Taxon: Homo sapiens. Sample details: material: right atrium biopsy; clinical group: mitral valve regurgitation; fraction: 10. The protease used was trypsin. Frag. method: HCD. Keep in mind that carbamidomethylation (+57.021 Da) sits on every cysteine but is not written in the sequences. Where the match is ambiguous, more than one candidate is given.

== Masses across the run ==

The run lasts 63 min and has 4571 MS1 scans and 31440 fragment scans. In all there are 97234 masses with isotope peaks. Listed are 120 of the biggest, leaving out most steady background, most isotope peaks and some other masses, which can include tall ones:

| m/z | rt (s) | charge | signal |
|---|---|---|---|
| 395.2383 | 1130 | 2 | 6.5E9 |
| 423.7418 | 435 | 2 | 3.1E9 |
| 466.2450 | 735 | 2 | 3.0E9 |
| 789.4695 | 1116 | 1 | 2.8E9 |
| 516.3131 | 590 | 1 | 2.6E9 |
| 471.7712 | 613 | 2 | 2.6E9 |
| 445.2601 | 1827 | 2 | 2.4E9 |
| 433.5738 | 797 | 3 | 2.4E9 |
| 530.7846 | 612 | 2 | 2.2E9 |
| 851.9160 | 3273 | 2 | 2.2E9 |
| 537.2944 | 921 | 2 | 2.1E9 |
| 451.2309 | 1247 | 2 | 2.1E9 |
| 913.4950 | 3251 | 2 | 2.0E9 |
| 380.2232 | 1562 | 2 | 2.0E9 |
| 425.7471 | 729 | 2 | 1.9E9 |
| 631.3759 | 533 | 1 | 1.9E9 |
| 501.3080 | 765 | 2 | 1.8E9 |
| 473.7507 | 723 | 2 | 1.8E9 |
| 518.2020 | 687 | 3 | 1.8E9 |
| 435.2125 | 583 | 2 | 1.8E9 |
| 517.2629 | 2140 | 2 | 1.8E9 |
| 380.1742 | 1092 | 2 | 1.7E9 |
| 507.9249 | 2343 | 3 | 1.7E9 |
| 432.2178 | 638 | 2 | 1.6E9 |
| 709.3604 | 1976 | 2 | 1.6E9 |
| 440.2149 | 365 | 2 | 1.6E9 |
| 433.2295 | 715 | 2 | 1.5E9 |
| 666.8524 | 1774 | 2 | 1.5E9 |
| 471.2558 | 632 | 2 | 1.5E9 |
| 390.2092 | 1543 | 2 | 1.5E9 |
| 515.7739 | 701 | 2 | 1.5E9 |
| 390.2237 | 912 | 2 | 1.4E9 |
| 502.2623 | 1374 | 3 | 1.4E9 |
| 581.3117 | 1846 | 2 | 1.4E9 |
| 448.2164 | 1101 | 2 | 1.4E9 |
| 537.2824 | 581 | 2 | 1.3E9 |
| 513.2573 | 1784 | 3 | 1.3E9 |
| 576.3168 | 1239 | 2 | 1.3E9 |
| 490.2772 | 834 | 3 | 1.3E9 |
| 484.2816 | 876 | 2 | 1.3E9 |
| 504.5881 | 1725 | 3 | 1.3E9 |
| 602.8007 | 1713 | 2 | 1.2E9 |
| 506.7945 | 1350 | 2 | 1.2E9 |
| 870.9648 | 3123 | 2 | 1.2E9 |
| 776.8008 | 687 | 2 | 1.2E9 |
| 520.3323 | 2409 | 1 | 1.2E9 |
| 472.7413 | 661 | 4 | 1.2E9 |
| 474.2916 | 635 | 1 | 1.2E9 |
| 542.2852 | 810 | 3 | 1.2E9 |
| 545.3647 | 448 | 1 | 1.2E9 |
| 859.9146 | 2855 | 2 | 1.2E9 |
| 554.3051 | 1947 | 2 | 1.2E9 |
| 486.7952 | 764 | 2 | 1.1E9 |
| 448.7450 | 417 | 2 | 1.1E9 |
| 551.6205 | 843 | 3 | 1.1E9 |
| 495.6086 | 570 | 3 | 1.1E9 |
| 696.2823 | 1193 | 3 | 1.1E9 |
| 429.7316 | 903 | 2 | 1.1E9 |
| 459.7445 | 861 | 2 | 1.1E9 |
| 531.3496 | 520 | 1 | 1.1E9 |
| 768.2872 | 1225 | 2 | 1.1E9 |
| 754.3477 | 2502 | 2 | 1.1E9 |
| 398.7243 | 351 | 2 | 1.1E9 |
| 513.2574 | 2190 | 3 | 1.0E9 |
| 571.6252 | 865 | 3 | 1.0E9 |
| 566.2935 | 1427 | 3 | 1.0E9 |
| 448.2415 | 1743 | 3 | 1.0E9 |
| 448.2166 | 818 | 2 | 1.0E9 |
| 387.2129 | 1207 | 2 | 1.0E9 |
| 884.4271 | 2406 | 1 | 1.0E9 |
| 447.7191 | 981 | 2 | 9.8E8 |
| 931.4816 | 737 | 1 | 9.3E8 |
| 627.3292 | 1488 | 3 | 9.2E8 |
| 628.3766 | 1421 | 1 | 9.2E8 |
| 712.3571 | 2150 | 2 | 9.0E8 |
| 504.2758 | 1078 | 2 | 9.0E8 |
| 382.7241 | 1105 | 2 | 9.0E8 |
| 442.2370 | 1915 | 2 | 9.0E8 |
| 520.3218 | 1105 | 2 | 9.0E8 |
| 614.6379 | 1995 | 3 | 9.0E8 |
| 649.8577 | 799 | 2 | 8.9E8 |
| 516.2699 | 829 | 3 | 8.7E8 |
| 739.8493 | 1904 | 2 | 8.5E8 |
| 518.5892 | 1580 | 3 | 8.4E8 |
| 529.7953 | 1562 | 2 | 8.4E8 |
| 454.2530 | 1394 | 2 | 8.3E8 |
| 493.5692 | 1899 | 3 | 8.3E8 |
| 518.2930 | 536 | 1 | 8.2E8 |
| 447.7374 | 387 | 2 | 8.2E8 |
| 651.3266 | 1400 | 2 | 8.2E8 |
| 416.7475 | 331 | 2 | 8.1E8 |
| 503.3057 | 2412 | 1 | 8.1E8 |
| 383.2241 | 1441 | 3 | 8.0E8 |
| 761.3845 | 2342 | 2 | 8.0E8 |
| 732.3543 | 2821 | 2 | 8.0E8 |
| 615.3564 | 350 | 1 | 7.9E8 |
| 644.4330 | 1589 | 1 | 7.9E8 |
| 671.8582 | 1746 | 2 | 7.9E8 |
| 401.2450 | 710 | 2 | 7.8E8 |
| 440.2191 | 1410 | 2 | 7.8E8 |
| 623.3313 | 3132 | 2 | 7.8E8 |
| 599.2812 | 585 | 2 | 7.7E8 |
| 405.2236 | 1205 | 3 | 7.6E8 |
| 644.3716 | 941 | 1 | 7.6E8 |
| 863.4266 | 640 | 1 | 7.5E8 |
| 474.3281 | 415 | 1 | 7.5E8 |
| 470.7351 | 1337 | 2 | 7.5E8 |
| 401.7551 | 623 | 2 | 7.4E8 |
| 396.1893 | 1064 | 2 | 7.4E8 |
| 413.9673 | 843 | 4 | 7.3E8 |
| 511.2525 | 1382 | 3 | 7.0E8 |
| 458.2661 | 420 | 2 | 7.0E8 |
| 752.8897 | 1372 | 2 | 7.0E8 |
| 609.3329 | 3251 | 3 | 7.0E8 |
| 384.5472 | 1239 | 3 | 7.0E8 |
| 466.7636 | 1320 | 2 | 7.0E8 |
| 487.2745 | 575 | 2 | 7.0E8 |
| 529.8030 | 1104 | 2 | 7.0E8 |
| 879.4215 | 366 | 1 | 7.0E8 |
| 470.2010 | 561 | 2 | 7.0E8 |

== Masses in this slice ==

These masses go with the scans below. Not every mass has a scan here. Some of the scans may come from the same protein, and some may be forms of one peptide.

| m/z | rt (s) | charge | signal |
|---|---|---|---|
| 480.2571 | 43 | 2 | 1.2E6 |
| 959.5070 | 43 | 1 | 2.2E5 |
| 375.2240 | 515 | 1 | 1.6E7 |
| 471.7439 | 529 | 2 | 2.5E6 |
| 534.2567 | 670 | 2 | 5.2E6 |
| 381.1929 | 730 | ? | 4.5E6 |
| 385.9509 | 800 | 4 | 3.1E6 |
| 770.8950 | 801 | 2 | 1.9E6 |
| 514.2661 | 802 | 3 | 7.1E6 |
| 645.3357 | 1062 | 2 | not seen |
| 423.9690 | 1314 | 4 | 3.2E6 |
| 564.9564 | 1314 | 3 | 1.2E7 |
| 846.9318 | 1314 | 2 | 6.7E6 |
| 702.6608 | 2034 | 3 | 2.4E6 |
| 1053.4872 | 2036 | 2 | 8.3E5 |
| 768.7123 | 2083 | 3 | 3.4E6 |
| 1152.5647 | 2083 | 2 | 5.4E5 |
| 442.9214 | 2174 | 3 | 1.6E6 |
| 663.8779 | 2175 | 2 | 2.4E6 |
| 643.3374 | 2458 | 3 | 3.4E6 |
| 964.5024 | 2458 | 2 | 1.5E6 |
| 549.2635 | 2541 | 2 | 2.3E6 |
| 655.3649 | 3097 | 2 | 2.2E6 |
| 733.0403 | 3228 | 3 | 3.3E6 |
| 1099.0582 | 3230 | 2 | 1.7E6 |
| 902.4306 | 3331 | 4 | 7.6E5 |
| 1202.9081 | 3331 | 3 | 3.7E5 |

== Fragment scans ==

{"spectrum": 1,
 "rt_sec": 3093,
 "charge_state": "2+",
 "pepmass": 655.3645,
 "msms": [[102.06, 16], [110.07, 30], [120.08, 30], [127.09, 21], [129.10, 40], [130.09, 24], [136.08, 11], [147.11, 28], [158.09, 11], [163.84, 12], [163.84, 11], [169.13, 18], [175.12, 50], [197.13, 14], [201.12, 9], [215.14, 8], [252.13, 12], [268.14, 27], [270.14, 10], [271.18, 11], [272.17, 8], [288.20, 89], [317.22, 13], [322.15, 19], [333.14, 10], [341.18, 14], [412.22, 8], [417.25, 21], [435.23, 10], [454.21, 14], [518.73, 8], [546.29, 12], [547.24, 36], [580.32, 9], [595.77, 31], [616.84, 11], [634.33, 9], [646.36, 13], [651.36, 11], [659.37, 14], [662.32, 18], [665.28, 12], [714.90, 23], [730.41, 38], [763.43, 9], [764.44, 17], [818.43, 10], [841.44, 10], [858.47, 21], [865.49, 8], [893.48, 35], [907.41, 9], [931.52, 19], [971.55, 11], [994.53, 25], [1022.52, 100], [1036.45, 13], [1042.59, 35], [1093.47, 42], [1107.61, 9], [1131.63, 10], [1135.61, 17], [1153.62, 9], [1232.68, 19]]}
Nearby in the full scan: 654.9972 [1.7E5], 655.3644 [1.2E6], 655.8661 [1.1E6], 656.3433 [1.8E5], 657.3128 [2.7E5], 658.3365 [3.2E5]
Fragment ions: {"y1": 175.12, "y2": 288.20, "y3": 417.25, "y4": 546.29, "y5": 659.37, "y6": 730.41, "y7": 858.47, "y8": 971.55, "y9": 1042.59, "b2": 268.14, "b5": 580.32, "b6": 651.36, "b7": 764.44, "b8": 893.48, "b9": 1022.52, "b10": 1135.61, "y1-17": 158.09, "y2-17": 271.18, "y7-17": 841.44, "b3-17": 322.15, "b4-17": 435.23, "b6-17": 634.33, "a8": 865.49, "a9": 994.53, "a10": 1107.61, "p-18^2": 646.36, "imm E": 102.06}
Putative peptide: (-17.03)-QRALQALEELR, probability 0.99
Protein: Plectin (PLEC, Q15149)

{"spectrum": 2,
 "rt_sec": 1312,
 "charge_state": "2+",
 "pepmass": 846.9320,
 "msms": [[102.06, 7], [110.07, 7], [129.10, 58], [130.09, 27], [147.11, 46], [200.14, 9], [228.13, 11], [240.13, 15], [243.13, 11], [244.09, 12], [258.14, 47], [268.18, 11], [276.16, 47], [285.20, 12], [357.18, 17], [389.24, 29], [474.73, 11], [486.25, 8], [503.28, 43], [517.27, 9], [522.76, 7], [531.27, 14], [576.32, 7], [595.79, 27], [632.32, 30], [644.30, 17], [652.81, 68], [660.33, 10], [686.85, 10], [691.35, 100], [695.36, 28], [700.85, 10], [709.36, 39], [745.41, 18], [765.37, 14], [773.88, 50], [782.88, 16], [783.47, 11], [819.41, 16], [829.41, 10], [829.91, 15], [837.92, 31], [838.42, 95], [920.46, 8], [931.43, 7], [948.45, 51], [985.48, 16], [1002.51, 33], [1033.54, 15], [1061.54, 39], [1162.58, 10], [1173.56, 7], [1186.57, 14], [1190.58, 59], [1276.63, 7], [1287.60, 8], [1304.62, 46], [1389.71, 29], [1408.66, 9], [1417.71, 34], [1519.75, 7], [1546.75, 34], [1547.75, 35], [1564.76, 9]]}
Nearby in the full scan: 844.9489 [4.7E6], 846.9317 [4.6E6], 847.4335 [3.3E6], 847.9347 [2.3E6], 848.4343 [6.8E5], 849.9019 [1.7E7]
Fragment ions: {"y1": 147.11, "y2": 276.16, "y3": 389.24, "y4": 503.28, "y5": 632.32, "y6": 745.41, "y8": 1002.51, "y11": 1408.66, "y12": 1564.76, "y12^2": 782.88, "b2": 285.20, "b4": 576.32, "b5": 691.35, "b6": 819.41, "b7": 948.45, "b7^2": 474.73, "b8": 1061.54, "b8^2": 531.27, "b9": 1190.58, "b9^2": 595.79, "b10": 1304.62, "b10^2": 652.81, "b11": 1417.71, "b11^2": 709.36, "b12": 1546.75, "b12^2": 773.88, "y1-18": 129.10, "y1-17": 130.09, "y2-18": 258.14, "y4-17": 486.25, "y8-17": 985.48, "b2-17": 268.18, "b7-17": 931.43, "b8-17^2": 522.76, "b9-17": 1173.56, "b10-17": 1287.60, "b10-17^2": 644.30, "b11-17^2": 700.85, "b12-17^2": 765.37, "a7": 920.46, "a8": 1033.54, "a9": 1162.58, "a10": 1276.63, "a11": 1389.71, "p-18^2": 837.92, "p-17^2": 838.42, "internal NL-28": 200.14, "internal NL": 228.13, "internal EI": 243.13, "internal DQ": 244.09, "internal IEN": 357.18, "imm E": 102.06, "b12 13C": 1547.75}
Putative peptide: KRQYDQEIENLEK, probability 0.99
Protein: STE20-like serine/threonine-protein kinase (SLK, Q9H2G2)

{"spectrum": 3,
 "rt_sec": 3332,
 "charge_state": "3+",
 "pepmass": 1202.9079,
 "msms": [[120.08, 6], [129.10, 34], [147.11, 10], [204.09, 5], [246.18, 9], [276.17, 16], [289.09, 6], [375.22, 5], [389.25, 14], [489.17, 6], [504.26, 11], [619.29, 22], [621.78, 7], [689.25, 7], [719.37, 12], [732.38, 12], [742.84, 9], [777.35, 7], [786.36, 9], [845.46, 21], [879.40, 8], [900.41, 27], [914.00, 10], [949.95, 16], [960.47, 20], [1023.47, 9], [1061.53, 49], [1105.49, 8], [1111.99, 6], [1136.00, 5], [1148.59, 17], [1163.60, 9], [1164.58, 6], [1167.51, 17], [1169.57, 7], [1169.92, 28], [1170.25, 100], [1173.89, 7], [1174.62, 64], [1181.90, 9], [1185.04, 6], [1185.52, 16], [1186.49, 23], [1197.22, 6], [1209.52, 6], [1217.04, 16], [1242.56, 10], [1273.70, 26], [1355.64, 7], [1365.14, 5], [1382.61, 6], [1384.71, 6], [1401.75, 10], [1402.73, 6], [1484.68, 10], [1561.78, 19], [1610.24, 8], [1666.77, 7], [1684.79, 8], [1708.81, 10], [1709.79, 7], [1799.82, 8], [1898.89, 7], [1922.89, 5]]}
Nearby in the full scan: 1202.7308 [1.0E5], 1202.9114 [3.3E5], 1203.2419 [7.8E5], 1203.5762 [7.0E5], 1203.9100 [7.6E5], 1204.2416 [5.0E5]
Fragment ions: {"y1": 147.11, "y2": 246.18, "y3": 375.22, "y4": 504.26, "y5": 619.29, "y6": 732.38, "y7": 845.46, "y9": 1061.53, "y10": 1174.62, "y11": 1273.70, "y12": 1401.75, "y13": 1561.78, "y14": 1708.81, "b2": 276.17, "b3": 389.25, "b6": 719.37, "b7": 879.40, "b9": 1105.49, "b10": 1242.56, "b10^2": 621.78, "b11": 1355.64, "b12": 1484.68, "b12^2": 742.84, "b13^2": 786.36, "b14": 1684.79, "b15": 1799.82, "b15^2": 900.41, "b16": 1898.89, "b16^2": 949.95, "b17^2": 1023.47, "b19^2": 1167.51, "b20^2": 1217.04, "y1-18": 129.10, "y12-17": 1384.71, "b13-18^2": 777.35, "p-17^3": 1197.22, "internal CQ": 289.09, "imm F": 120.08}
Putative peptide: FKITNDCPEHLESIDVM(+15.99)CQVLTDLIDEEVK, probability 0.99
Protein: Lysophospholipase-like protein 1 (LYPLAL1, Q5VWZ2)

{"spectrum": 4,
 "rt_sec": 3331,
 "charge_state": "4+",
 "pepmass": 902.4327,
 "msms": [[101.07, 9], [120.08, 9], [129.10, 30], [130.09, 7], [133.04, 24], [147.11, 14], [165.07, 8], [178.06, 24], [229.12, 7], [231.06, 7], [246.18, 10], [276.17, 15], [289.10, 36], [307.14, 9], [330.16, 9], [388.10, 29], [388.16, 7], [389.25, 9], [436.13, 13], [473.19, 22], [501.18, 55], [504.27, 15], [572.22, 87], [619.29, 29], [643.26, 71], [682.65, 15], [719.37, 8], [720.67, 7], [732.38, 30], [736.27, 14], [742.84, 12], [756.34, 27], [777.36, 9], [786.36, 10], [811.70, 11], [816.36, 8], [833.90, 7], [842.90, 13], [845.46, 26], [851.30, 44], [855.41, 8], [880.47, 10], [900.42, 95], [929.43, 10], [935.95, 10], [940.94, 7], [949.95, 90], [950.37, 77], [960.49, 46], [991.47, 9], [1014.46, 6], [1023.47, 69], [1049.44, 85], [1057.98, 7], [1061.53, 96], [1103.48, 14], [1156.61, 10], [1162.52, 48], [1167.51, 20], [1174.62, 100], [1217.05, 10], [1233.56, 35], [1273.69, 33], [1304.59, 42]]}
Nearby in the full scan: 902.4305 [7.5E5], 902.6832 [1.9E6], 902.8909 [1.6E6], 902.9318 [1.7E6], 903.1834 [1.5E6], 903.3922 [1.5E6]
The same neutral mass as scan 3, in a different charge state and at about the same time. Recurring here: scan 3's y2, y4, y5, y6, y7, y9, y10 and y11.
Fragment ions: {"y1": 147.11, "y2": 246.18, "y4": 504.27, "y5": 619.29, "y6": 732.38, "y7": 845.46, "y8": 960.49, "y9": 1061.53, "y10": 1174.62, "y11": 1273.69, "b2": 276.17, "b3": 389.25, "b6": 719.37, "b12^2": 742.84, "b13^2": 786.36, "b14^2": 842.90, "b15^2": 900.42, "b16^2": 949.95, "b17^2": 1023.47, "b17^3": 682.65, "b18^2": 1103.48, "b19^2": 1167.51, "b20^2": 1217.05, "b20^3": 811.70, "y1-18": 129.10, "y1-17": 130.09, "y10-18": 1156.61, "b13-18^2": 777.36, "b14-18^2": 833.90, "b16-18^2": 940.94, "b17-18^2": 1014.46, "internal ID": 229.12, "internal CQ": 289.10, "internal LES": 330.16, "internal CQV": 388.16, "internal M(+15.99)CQ": 436.13, "internal DEEV": 473.19, "imm Q": 101.07, "imm F": 120.08, "imm C(cam)": 133.04}
Putative peptide: FKITNDCPEHLESIDVM(+15.99)CQVLTDLIDEEVK, probability 0.99
Protein: Lysophospholipase-like protein 1 (LYPLAL1, Q5VWZ2)

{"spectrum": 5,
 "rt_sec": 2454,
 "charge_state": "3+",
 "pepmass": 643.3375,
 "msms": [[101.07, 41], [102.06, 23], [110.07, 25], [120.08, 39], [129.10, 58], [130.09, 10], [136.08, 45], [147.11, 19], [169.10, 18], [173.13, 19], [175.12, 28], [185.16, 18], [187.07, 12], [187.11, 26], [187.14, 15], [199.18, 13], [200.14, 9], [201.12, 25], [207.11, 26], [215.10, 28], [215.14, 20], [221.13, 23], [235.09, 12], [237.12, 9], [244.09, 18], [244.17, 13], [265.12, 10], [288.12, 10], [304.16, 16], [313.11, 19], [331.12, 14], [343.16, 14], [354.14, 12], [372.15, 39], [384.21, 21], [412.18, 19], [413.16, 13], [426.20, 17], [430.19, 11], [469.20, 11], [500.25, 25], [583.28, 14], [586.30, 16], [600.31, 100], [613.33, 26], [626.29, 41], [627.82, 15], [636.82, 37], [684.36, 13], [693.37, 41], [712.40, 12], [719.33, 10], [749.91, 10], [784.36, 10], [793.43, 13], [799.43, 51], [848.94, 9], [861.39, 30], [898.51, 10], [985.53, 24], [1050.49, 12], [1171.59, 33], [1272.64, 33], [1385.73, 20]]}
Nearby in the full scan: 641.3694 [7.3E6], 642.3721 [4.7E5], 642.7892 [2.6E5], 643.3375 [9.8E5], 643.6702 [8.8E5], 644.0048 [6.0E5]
Fragment ions: {"y2": 235.09, "y3": 372.15, "y4": 500.25, "y5": 613.33, "y6": 712.40, "y7": 799.43, "y8": 898.51, "y9": 985.53, "y11": 1171.59, "y11^2": 586.30, "y12": 1272.64, "y12^2": 636.82, "y13": 1385.73, "y13^2": 693.37, "y14^2": 749.91, "y15^2": 793.43, "b2": 215.10, "b3": 343.16, "b4": 430.19, "y3-18": 354.14, "y12-18^2": 627.82, "y13-18^2": 684.36, "y16-17^2": 848.94, "b4-18": 412.18, "b4-17": 413.16, "a2": 187.11, "internal SI-28": 173.13, "internal GE": 187.07, "internal LT-28": 187.14, "internal SI": 201.12, "internal LT": 215.14, "internal DQ": 244.09, "internal TGE": 288.12, "internal DQS-18": 313.11, "internal DQS": 331.12, "imm Q": 101.07, "imm E": 102.06, "imm H": 110.07}
Putative peptide: VDQSILTGESVSVIKHTD, probability 0.99
Protein: Sarcoplasmic/endoplasmic reticulum calcium ATPase 2 (ATP2A2, P16615)

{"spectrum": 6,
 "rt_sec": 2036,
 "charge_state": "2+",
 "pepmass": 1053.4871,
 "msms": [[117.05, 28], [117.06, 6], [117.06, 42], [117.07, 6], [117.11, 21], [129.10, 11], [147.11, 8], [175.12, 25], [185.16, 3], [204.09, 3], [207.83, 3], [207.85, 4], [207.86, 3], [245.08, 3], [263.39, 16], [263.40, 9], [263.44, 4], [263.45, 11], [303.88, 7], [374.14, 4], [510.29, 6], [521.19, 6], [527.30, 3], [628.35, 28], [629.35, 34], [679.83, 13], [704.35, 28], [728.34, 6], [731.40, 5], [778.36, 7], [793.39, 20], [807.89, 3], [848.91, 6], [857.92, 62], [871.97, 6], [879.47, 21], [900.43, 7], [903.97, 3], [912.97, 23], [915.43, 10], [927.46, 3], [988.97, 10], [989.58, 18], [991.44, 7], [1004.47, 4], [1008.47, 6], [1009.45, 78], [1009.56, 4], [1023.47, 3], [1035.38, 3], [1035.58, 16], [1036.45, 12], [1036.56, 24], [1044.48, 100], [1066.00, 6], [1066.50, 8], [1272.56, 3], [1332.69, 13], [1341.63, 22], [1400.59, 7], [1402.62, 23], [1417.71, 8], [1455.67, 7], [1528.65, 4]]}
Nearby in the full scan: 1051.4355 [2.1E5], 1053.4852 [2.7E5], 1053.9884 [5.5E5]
Fragment ions: {"y1": 175.12, "y6": 704.35, "y12^2": 679.83, "y14^2": 793.39, "y15^2": 857.92, "y16^2": 915.43, "y17^2": 988.97, "b4": 521.19, "b12": 1402.62, "y12-17": 1341.63, "y15-18^2": 848.91, "b3-18": 374.14, "b13-18": 1455.67, "b13-18^2": 728.34, "p-18^2": 1044.48}
Putative peptide: EFDELNPSAQRDACLNAR, probability 0.90
Protein: Sarcoplasmic/endoplasmic reticulum calcium ATPase 2 (ATP2A2, P16615)

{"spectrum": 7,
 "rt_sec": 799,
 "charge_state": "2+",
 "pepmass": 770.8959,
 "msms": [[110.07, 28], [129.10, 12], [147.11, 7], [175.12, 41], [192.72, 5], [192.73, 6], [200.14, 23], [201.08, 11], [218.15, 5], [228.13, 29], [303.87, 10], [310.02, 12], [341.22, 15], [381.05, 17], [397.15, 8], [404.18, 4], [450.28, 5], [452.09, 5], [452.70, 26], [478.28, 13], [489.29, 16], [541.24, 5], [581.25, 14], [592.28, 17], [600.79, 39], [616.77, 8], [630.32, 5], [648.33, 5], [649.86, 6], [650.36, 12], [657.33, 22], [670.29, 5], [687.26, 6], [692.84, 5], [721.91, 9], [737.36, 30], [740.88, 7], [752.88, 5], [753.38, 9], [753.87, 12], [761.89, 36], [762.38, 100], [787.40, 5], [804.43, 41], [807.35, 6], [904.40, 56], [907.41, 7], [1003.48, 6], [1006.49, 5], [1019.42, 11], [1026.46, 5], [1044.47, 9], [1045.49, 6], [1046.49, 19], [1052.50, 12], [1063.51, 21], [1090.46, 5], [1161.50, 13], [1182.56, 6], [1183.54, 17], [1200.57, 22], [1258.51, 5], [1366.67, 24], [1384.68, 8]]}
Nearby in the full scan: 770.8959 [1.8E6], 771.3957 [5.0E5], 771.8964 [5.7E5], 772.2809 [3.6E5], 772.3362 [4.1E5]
Fragment ions: {"y1": 175.12, "y4": 489.29, "y7": 804.43, "y9": 1006.49, "y10": 1063.51, "y11": 1200.57, "y11^2": 600.79, "y12^2": 657.33, "b2": 228.13, "b3": 341.22, "b4": 478.28, "b7": 737.36, "b10": 1052.50, "b13": 1366.67, "y7-17": 787.40, "y10-18": 1045.49, "y10-17": 1046.49, "y11-18": 1182.56, "y11-17": 1183.54, "y11-17^2": 592.28, "y12-18^2": 648.33, "a2": 200.14, "a4": 450.28, "p-18^2": 761.89, "p-17^2": 762.38, "internal HGSD": 397.15, "imm H": 110.07}
Putative peptide: NLIHGSDSVESARR, probability 0.99
Protein: Nucleoside diphosphate kinase 3 (NME3, Q13232)

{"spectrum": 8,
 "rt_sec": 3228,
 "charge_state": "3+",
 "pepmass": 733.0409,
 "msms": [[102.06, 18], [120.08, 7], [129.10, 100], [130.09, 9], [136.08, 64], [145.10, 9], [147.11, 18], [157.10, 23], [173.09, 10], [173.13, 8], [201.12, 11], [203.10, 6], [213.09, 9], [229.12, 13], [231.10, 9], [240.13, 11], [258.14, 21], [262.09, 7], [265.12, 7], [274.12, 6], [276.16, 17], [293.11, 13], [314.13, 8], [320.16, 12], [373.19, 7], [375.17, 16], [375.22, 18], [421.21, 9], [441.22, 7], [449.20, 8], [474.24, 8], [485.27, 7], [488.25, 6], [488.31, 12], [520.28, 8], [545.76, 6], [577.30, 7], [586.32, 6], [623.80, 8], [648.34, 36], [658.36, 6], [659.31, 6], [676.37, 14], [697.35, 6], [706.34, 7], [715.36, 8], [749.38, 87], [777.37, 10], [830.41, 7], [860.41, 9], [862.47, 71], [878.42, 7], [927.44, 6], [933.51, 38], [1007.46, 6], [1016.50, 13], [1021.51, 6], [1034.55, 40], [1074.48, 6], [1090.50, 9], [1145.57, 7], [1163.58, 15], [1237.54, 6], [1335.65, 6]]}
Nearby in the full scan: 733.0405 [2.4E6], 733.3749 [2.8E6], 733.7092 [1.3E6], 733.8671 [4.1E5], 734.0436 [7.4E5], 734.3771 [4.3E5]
Fragment ions: {"y1": 147.11, "y2": 276.16, "y3": 375.22, "y4": 488.31, "y5": 648.34, "y6": 749.38, "y7": 862.47, "y8": 933.51, "y9": 1034.55, "b2": 157.10, "b3": 320.16, "b4": 449.20, "b5": 577.30, "b6": 676.37, "y1-17": 130.09, "y2-18": 258.14, "b6-18": 658.36, "b10-18": 1016.50, "b12-18^2": 623.80, "b13-18^2": 659.31, "a2": 129.10, "a4": 421.21, "internal AT-28": 145.10, "internal AT": 173.09, "internal VE-28": 201.12, "internal TE-28": 203.10, "internal TE-18": 213.09, "internal VE": 229.12, "internal TE": 231.10, "internal TC": 262.09, "internal YE-28": 265.12, "internal CL": 274.12, "internal YE": 293.11, "internal CLV": 373.19, "internal LTC": 375.17, "internal TCLV": 474.24, "internal LTCL": 488.25, "internal VYEK": 520.28, "imm E": 102.06, "imm Y": 136.08}
Putative peptide: GVYEKVGEATETALTCLVEK, probability 0.99
Protein: Sarcoplasmic/endoplasmic reticulum calcium ATPase 2 (ATP2A2, P16615) (or a close relative)

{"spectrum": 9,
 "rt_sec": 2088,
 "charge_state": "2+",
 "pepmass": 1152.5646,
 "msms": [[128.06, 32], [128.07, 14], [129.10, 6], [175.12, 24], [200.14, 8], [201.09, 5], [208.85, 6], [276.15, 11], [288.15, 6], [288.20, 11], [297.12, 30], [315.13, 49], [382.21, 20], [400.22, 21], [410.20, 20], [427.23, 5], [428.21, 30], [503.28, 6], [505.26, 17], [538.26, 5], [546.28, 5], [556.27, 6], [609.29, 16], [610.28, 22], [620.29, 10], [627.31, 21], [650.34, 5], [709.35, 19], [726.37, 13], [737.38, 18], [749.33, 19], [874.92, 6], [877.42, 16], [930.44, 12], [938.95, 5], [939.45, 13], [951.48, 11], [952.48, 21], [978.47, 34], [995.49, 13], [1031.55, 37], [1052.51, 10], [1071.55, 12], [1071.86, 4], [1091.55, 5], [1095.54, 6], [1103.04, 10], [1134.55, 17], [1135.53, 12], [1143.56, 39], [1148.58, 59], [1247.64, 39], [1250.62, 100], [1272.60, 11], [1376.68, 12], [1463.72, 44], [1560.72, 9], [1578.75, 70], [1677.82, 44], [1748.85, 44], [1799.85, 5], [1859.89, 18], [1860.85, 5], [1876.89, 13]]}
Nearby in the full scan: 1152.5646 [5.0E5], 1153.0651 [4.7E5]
Fragment ions: {"y2": 276.15, "y4": 505.26, "y5": 620.29, "y6": 749.33, "y7": 877.42, "y8": 978.47, "y9": 1091.55, "y10": 1148.58, "y11": 1247.64, "y12": 1376.68, "y13": 1463.72, "y14": 1578.75, "y15": 1677.82, "y16": 1748.85, "y16^2": 874.92, "y17": 1876.89, "y17^2": 938.95, "y18^2": 995.49, "y19^2": 1052.51, "b2": 201.09, "b3": 315.13, "b4": 428.21, "b5": 556.27, "b6": 627.31, "b7": 726.37, "b17": 1799.85, "y1-18": 129.10, "y14-18": 1560.72, "y17-17": 1859.89, "y17-17^2": 930.44, "b3-18": 297.12, "b4-18": 410.20, "b5-18": 538.26, "b6-18": 609.29, "b6-17": 610.28, "b7-17": 709.35, "a4": 400.22, "p-18^2": 1143.56, "internal ANIQ": 427.23}
Putative peptide: EANIQAVDSEVGLTKEDTQEK, probability 0.99
Protein: STE20-like serine/threonine-protein kinase (SLK, Q9H2G2)

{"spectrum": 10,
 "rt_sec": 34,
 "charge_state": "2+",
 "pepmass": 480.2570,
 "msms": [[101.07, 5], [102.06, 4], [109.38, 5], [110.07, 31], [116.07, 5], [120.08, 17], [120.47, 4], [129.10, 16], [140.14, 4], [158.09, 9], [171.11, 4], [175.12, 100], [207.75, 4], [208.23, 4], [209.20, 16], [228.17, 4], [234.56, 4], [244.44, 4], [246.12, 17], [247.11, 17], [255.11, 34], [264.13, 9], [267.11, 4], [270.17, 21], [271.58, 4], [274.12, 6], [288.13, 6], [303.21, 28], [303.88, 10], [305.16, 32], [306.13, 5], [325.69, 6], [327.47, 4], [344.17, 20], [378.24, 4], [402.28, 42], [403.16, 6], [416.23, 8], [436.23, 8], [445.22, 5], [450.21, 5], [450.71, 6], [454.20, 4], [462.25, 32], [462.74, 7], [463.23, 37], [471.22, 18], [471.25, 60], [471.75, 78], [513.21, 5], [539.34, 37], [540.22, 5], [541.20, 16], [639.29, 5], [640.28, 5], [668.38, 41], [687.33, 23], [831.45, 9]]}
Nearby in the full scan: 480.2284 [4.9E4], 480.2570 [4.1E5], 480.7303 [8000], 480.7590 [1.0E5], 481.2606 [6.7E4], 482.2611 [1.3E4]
Fragment ions: {"y1": 175.12, "y2": 303.21, "y3": 402.28, "y4": 539.34, "y4^2": 270.17, "y5": 668.38, "y6": 831.45, "y6^2": 416.23, "y1-17": 158.09, "y5-18^2": 325.69, "b2-18": 274.12, "b3-18": 403.16, "b4-18": 540.22, "b4-17": 541.20, "b5-18": 639.29, "a1": 101.07, "a2": 264.13, "p-18^2": 471.25, "p-17^2": 471.75, "imm E": 102.06, "imm H": 110.07}
Putative peptide: QYEHVKR, probability 0.99
Protein: STE20-like serine/threonine-protein kinase (SLK, Q9H2G2)

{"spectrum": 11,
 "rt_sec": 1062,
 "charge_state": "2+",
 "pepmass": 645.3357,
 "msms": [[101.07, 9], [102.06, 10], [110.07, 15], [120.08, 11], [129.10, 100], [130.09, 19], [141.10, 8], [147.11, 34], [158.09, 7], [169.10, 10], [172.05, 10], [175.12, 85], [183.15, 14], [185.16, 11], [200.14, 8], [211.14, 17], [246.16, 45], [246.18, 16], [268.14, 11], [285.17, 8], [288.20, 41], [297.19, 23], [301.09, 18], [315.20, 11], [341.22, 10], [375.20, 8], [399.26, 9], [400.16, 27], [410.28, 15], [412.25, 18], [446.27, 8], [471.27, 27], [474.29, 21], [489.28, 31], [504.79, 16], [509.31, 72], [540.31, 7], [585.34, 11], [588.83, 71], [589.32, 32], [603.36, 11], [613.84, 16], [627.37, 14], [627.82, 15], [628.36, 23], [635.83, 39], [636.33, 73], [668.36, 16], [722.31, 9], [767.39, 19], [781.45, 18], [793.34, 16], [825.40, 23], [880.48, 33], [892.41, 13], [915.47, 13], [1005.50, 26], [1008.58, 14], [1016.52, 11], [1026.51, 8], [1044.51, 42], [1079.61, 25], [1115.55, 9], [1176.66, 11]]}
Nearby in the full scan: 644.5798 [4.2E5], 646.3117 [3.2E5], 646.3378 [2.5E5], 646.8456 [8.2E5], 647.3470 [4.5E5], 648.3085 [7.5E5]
Fragment ions: {"y1": 175.12, "y2": 246.16, "y3": 375.20, "y6": 722.31, "y7": 793.34, "y8": 892.41, "y9": 1005.50, "b2": 285.17, "b8": 915.47, "b9": 1044.51, "b10": 1115.55, "y1-17": 158.09, "b2-17": 268.14, "a1": 101.07, "a9": 1016.52, "p-18^2": 636.33, "imm E": 102.06}
Putative peptide: QRLVASMEEAR, probability 0.99
Protein: Plectin (PLEC, Q15149)

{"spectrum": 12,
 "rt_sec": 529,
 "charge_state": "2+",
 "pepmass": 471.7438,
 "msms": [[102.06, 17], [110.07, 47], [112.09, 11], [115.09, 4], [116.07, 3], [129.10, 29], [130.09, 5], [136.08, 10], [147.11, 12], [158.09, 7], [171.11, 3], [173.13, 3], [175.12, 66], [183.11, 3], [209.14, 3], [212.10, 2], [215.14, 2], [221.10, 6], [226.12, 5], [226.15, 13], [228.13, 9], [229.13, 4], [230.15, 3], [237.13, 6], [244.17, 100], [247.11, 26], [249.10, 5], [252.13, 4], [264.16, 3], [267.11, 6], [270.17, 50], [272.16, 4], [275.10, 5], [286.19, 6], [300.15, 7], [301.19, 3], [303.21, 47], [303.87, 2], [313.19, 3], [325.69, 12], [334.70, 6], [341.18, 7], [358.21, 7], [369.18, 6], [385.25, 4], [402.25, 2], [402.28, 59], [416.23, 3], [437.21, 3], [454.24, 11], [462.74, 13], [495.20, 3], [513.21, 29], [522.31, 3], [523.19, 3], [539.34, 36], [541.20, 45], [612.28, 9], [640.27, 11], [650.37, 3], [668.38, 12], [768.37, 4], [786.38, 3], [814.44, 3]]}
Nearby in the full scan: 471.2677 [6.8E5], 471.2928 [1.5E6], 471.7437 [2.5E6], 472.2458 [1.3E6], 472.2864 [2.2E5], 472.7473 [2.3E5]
Relative to scan 10, this peptide measures about 17.03 Da lighter. Shared peaks include scan 10's y1, y2, y3, y4, y4^2, y5 and y6^2.
Fragment ions: {"y1": 175.12, "y2": 303.21, "y3": 402.28, "y4": 539.34, "y4^2": 270.17, "y5": 668.38, "y5^2": 334.70, "y6^2": 416.23, "b2": 275.10, "b4": 541.20, "b5": 640.27, "b6": 768.37, "y1-17": 158.09, "y2-17": 286.19, "y3-17": 385.25, "y4-17": 522.31, "y5-18": 650.37, "y5-18^2": 325.69, "b4-18": 523.19, "a2": 247.11, "a4": 513.21, "a5": 612.28, "p-18^2": 462.74, "internal HV-28": 209.14, "internal HV": 237.13, "internal EH-18": 249.10, "internal EH": 267.11, "imm E": 102.06, "imm H": 110.07, "imm R-17": 112.09, "imm Y": 136.08}
Putative peptide: (-17.03)-QYEHVKR, probability 0.99
Protein: STE20-like serine/threonine-protein kinase (SLK, Q9H2G2)

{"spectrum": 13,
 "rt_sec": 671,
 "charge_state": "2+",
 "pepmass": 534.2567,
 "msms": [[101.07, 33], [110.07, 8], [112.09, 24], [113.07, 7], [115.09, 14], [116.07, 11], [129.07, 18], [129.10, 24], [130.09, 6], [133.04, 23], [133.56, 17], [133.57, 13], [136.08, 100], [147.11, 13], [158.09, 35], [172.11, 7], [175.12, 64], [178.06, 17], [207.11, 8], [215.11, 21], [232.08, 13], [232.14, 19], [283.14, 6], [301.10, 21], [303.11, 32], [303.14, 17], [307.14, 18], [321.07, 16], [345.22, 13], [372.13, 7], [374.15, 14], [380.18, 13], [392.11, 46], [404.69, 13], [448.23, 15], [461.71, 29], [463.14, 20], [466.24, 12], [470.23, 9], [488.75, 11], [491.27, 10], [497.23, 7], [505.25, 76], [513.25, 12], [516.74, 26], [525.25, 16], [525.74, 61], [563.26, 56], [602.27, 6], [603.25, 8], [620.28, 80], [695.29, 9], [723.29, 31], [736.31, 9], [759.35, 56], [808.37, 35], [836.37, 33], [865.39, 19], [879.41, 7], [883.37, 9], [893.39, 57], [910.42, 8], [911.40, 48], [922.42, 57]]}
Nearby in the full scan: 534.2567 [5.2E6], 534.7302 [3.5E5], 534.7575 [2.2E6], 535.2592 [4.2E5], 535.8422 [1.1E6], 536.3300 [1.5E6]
Fragment ions: {"y1": 175.12, "y2": 232.14, "y3": 345.22, "y4": 505.25, "y5": 620.28, "y7^2": 470.23, "b2": 129.07, "b4": 448.23, "b5": 563.26, "b6": 723.29, "b7": 836.37, "b8": 893.39, "y1-17": 158.09, "y2-17": 215.11, "y5-18": 602.27, "y5-17": 603.25, "y6-17": 759.35, "y6-17^2": 380.18, "y7-17": 922.42, "y7-17^2": 461.71, "y8-17^2": 497.23, "a2": 101.07, "a6": 695.29, "a7": 808.37, "a8": 865.39, "p-18^2": 525.25, "p-17^2": 525.74, "imm R-17": 112.09, "imm C(cam)": 133.04, "imm Y": 136.08}
Putative peptide: GAYRDCLGR, probability 0.99
Protein: Plectin (PLEC, Q15149)

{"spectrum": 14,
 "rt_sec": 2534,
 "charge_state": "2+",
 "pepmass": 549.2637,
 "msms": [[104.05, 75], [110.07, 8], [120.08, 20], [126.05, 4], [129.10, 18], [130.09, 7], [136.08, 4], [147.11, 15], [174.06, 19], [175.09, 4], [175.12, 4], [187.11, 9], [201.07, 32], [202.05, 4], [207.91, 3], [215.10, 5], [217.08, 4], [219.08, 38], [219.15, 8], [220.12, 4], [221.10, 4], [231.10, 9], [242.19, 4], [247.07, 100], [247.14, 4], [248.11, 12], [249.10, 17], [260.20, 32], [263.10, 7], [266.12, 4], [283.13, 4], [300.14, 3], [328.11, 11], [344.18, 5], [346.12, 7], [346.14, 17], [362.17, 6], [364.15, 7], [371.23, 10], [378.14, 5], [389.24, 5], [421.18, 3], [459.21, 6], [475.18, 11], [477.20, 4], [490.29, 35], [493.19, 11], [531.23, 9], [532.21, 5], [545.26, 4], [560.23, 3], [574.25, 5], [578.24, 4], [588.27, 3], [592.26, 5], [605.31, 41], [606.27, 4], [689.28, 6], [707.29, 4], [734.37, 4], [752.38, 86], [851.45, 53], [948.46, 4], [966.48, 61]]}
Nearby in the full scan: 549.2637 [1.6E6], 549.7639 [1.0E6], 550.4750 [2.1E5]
Fragment ions: {"y1": 147.11, "y2": 260.20, "y3": 389.24, "y4": 490.29, "y5": 605.31, "y6": 752.38, "y7": 851.45, "y8": 966.48, "b2": 247.07, "b3": 346.14, "y1-18": 129.10, "y1-17": 130.09, "y2-18": 242.19, "y3-18": 371.23, "y6-18": 734.37, "y8-18": 948.46, "a2": 219.08, "internal N(+0.98)V-28": 187.11, "internal N(+0.98)V": 215.10, "internal DT": 217.08, "internal VF-28": 219.15, "internal TE": 231.10, "internal VF": 247.14, "internal FD": 263.10, "internal DTE-18": 328.11, "internal TEL": 344.18, "internal DTE": 346.12, "internal N(+0.98)VF": 362.17, "internal FDT": 364.15, "internal DTEL": 459.21, "internal N(+0.98)VFD": 477.20, "internal FDTE": 493.19, "imm M": 104.05, "imm F": 120.08}
Putative peptide: MN(+0.98)VFDTELK, probability 0.99
Protein: Sarcoplasmic/endoplasmic reticulum calcium ATPase 2 (ATP2A2, P16615)

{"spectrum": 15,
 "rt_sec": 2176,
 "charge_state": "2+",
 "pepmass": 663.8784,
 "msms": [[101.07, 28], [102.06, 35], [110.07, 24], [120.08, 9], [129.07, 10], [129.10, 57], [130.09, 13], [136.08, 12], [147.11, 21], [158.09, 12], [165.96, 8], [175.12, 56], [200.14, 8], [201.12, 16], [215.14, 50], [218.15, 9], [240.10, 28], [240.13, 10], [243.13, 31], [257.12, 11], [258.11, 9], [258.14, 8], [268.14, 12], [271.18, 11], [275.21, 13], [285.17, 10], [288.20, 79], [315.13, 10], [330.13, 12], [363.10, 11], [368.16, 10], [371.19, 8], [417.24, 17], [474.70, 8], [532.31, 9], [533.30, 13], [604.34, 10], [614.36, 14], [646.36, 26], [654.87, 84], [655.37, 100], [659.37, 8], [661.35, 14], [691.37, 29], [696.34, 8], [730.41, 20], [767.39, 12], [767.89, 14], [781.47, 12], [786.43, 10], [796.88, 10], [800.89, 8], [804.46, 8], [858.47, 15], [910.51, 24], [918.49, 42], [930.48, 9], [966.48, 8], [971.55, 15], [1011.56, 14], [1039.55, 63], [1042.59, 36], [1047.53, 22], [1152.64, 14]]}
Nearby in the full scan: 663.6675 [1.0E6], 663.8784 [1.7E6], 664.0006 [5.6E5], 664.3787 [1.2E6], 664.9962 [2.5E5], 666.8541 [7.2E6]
Compared with scan 1, this peptide measures about 17.03 Da heavier. The peaks in common include scan 1's y1, y2, y3, y5, y6, y7, y8 and y9. Shifted by that mass: scan 1's b2 to 285.17, b7 to 781.47, b8 to 910.51, b9 to 1039.55, b10 to 1152.64.
Fragment ions: {"y1": 175.12, "y2": 288.20, "y3": 417.24, "y5": 659.37, "y6": 730.41, "y7": 858.47, "y8": 971.55, "y9": 1042.59, "b2": 285.17, "b7": 781.47, "b8": 910.51, "b9": 1039.55, "b10": 1152.64, "y1-17": 158.09, "y2-17": 271.18, "b2-17": 268.14, "a1": 101.07, "p-18^2": 654.87, "p-17^2": 655.37, "imm E": 102.06}
Putative peptide: QRALQALEELR, probability 0.99
Protein: Plectin (PLEC, Q15149)
Probably mixed in: LEQQVDDLEGSLEQEKK/3 at m/z 663.33, with y1 147.11, b2 243.13, y2 275.21, b3 371.19, y4 532.31, y5 661.35, y8 918.49, y9 1047.53

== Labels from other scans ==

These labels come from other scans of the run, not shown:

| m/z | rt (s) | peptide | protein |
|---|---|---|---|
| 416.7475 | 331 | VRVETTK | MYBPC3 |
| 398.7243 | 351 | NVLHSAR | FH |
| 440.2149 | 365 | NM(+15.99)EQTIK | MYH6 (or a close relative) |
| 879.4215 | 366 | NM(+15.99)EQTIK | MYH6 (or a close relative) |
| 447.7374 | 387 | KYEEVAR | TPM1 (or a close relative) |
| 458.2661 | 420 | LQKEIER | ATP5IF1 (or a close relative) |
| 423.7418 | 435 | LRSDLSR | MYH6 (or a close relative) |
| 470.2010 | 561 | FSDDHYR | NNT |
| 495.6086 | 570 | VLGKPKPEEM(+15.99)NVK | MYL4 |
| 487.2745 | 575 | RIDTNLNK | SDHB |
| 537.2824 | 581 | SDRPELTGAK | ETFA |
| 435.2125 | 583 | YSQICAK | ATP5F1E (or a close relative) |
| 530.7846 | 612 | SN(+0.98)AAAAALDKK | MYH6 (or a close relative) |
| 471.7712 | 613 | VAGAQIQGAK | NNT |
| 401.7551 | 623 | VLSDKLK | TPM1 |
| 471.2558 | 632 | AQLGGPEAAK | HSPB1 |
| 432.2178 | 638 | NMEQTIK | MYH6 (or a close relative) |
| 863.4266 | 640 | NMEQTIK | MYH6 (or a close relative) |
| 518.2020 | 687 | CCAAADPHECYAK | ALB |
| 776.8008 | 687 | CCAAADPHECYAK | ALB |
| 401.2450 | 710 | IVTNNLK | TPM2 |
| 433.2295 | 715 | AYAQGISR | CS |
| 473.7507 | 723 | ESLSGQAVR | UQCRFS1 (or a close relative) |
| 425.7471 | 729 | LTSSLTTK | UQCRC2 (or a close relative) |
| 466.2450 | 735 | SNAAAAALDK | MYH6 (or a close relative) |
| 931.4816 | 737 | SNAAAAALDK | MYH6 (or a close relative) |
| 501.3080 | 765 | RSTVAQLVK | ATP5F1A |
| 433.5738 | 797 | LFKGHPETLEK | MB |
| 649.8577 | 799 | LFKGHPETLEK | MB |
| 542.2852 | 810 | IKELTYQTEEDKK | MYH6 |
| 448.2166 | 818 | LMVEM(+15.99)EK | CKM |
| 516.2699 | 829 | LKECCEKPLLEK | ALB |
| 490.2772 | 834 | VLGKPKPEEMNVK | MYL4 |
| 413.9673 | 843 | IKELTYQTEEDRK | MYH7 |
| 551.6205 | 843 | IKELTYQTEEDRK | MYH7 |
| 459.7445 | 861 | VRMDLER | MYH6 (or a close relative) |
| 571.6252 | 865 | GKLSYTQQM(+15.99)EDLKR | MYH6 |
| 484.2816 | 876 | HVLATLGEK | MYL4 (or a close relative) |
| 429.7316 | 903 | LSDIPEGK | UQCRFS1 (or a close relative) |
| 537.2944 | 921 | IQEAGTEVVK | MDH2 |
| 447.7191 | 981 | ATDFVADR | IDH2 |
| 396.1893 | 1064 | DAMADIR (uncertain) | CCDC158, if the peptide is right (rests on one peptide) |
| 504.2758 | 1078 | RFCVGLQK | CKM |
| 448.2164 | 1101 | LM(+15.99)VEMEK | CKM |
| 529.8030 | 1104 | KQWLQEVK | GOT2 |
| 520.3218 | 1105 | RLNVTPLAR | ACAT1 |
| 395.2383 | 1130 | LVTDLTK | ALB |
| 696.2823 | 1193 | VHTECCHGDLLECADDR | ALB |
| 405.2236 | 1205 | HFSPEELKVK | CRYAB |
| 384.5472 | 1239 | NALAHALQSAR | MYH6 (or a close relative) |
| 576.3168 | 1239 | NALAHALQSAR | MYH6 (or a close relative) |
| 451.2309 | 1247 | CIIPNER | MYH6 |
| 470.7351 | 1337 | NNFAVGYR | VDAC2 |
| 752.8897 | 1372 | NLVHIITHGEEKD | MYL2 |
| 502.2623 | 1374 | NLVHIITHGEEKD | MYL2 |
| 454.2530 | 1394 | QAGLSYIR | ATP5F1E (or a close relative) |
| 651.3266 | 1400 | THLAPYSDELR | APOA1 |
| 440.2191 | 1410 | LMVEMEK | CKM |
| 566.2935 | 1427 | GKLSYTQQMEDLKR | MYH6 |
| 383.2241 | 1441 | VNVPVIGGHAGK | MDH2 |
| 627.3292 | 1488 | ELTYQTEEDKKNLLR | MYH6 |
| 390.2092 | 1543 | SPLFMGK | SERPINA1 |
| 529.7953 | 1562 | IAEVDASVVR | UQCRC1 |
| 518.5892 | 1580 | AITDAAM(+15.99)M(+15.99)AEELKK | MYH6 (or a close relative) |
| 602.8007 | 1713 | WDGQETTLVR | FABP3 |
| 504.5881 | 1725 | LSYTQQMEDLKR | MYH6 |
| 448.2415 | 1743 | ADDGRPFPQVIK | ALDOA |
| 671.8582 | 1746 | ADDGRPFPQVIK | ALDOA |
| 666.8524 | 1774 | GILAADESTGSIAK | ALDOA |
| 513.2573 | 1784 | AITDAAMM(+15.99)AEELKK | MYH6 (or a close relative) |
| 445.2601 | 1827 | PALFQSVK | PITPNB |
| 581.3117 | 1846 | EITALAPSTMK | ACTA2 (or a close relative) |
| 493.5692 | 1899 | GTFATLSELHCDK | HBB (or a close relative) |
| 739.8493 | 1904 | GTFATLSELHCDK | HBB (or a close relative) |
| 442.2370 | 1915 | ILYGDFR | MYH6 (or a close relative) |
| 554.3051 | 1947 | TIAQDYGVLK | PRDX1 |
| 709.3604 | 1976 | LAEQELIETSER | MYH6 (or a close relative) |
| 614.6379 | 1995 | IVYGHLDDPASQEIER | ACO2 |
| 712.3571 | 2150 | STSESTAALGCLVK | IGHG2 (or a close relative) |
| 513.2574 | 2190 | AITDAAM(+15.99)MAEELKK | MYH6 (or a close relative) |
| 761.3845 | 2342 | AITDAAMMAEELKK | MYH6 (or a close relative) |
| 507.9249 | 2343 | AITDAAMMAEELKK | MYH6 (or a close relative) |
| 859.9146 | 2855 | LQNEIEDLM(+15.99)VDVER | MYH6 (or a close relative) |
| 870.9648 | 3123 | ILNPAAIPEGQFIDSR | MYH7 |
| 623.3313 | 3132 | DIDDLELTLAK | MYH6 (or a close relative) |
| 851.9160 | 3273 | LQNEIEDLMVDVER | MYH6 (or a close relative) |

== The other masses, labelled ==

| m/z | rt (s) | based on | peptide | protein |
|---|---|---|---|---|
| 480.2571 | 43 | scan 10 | QYEHVKR | SLK |
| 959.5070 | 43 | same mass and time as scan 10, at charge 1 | QYEHVKR | SLK |
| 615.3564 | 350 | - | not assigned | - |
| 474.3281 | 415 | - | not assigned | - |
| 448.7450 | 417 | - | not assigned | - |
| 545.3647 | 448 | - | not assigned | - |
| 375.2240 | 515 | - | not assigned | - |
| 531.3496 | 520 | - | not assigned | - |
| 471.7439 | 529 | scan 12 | (-17.03)-QYEHVKR | SLK |
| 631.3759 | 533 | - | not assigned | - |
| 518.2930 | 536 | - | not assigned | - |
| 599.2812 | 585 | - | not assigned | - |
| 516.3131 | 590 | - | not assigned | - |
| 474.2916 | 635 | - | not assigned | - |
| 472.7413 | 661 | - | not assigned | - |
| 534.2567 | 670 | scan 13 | GAYRDCLGR | PLEC |
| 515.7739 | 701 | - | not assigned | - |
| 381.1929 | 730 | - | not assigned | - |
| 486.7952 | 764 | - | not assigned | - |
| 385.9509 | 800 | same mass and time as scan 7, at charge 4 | NLIHGSDSVESARR | NME3 |
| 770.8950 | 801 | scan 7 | NLIHGSDSVESARR | NME3 |
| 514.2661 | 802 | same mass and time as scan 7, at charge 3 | NLIHGSDSVESARR | NME3 |
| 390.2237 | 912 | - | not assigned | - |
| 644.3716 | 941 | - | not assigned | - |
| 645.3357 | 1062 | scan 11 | QRLVASMEEAR | PLEC |
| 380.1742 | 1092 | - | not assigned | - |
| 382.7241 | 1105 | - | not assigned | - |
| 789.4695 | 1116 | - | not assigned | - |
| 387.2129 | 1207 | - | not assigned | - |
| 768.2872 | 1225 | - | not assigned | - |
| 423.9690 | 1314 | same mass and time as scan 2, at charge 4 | KRQYDQEIENLEK | SLK |
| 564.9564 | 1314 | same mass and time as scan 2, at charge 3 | KRQYDQEIENLEK | SLK |
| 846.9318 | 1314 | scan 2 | KRQYDQEIENLEK | SLK |
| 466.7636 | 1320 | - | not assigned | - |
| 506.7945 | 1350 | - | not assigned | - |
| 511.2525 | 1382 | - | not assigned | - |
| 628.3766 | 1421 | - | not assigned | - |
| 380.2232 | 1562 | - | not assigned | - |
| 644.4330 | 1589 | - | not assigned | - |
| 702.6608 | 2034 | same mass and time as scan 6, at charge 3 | EFDELNPSAQRDACLNAR | ATP2A2 |
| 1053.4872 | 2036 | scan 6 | EFDELNPSAQRDACLNAR | ATP2A2 |
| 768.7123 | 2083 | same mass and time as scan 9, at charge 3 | EANIQAVDSEVGLTKEDTQEK | SLK |
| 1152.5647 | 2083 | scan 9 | EANIQAVDSEVGLTKEDTQEK | SLK |
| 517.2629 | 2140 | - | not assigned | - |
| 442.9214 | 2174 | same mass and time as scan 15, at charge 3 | QRALQALEELR | PLEC |
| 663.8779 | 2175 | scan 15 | QRALQALEELR | PLEC |
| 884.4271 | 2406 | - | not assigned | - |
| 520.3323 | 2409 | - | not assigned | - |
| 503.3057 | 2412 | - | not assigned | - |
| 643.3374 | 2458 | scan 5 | VDQSILTGESVSVIKHTD | ATP2A2 |
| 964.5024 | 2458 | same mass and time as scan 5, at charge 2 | VDQSILTGESVSVIKHTD | ATP2A2 |
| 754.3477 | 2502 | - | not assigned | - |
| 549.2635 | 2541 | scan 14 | MN(+0.98)VFDTELK | ATP2A2 |
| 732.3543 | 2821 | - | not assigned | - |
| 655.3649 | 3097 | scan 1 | (-17.03)-QRALQALEELR | PLEC |
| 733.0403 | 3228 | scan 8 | GVYEKVGEATETALTCLVEK | ATP2A2 (or a close relative) |
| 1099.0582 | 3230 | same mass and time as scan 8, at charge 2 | GVYEKVGEATETALTCLVEK | ATP2A2 (or a close relative) |
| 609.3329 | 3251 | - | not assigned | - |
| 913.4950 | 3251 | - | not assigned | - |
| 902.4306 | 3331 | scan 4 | FKITNDCPEHLESIDVM(+15.99)CQVLTDLIDEEVK | LYPLAL1 |
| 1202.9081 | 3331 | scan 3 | FKITNDCPEHLESIDVM(+15.99)CQVLTDLIDEEVK | LYPLAL1 |

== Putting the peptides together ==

- Scans 1, 11, 13 and 15: 3 peptides of Plectin (PLEC, Q15149). These scans cover residues 725-733, 1669-1679 and 2683-2693 of its 4684 residues.
- Scans 2, 9, 10 and 12: 3 peptides of STE20-like serine/threonine-protein kinase (SLK, Q9H2G2). These scans cover residues 20-26, 510-530 and 871-883 of its 1235 residues.
- Scans 5, 6, 8 and 14: 4 peptides of Sarcoplasmic/endoplasmic reticulum calcium ATPase 2 (ATP2A2, P16615). These scans cover residues 175-192, 432-460 and 656-673 of its 1042 residues. 1 of the peptides could also come from a close relative.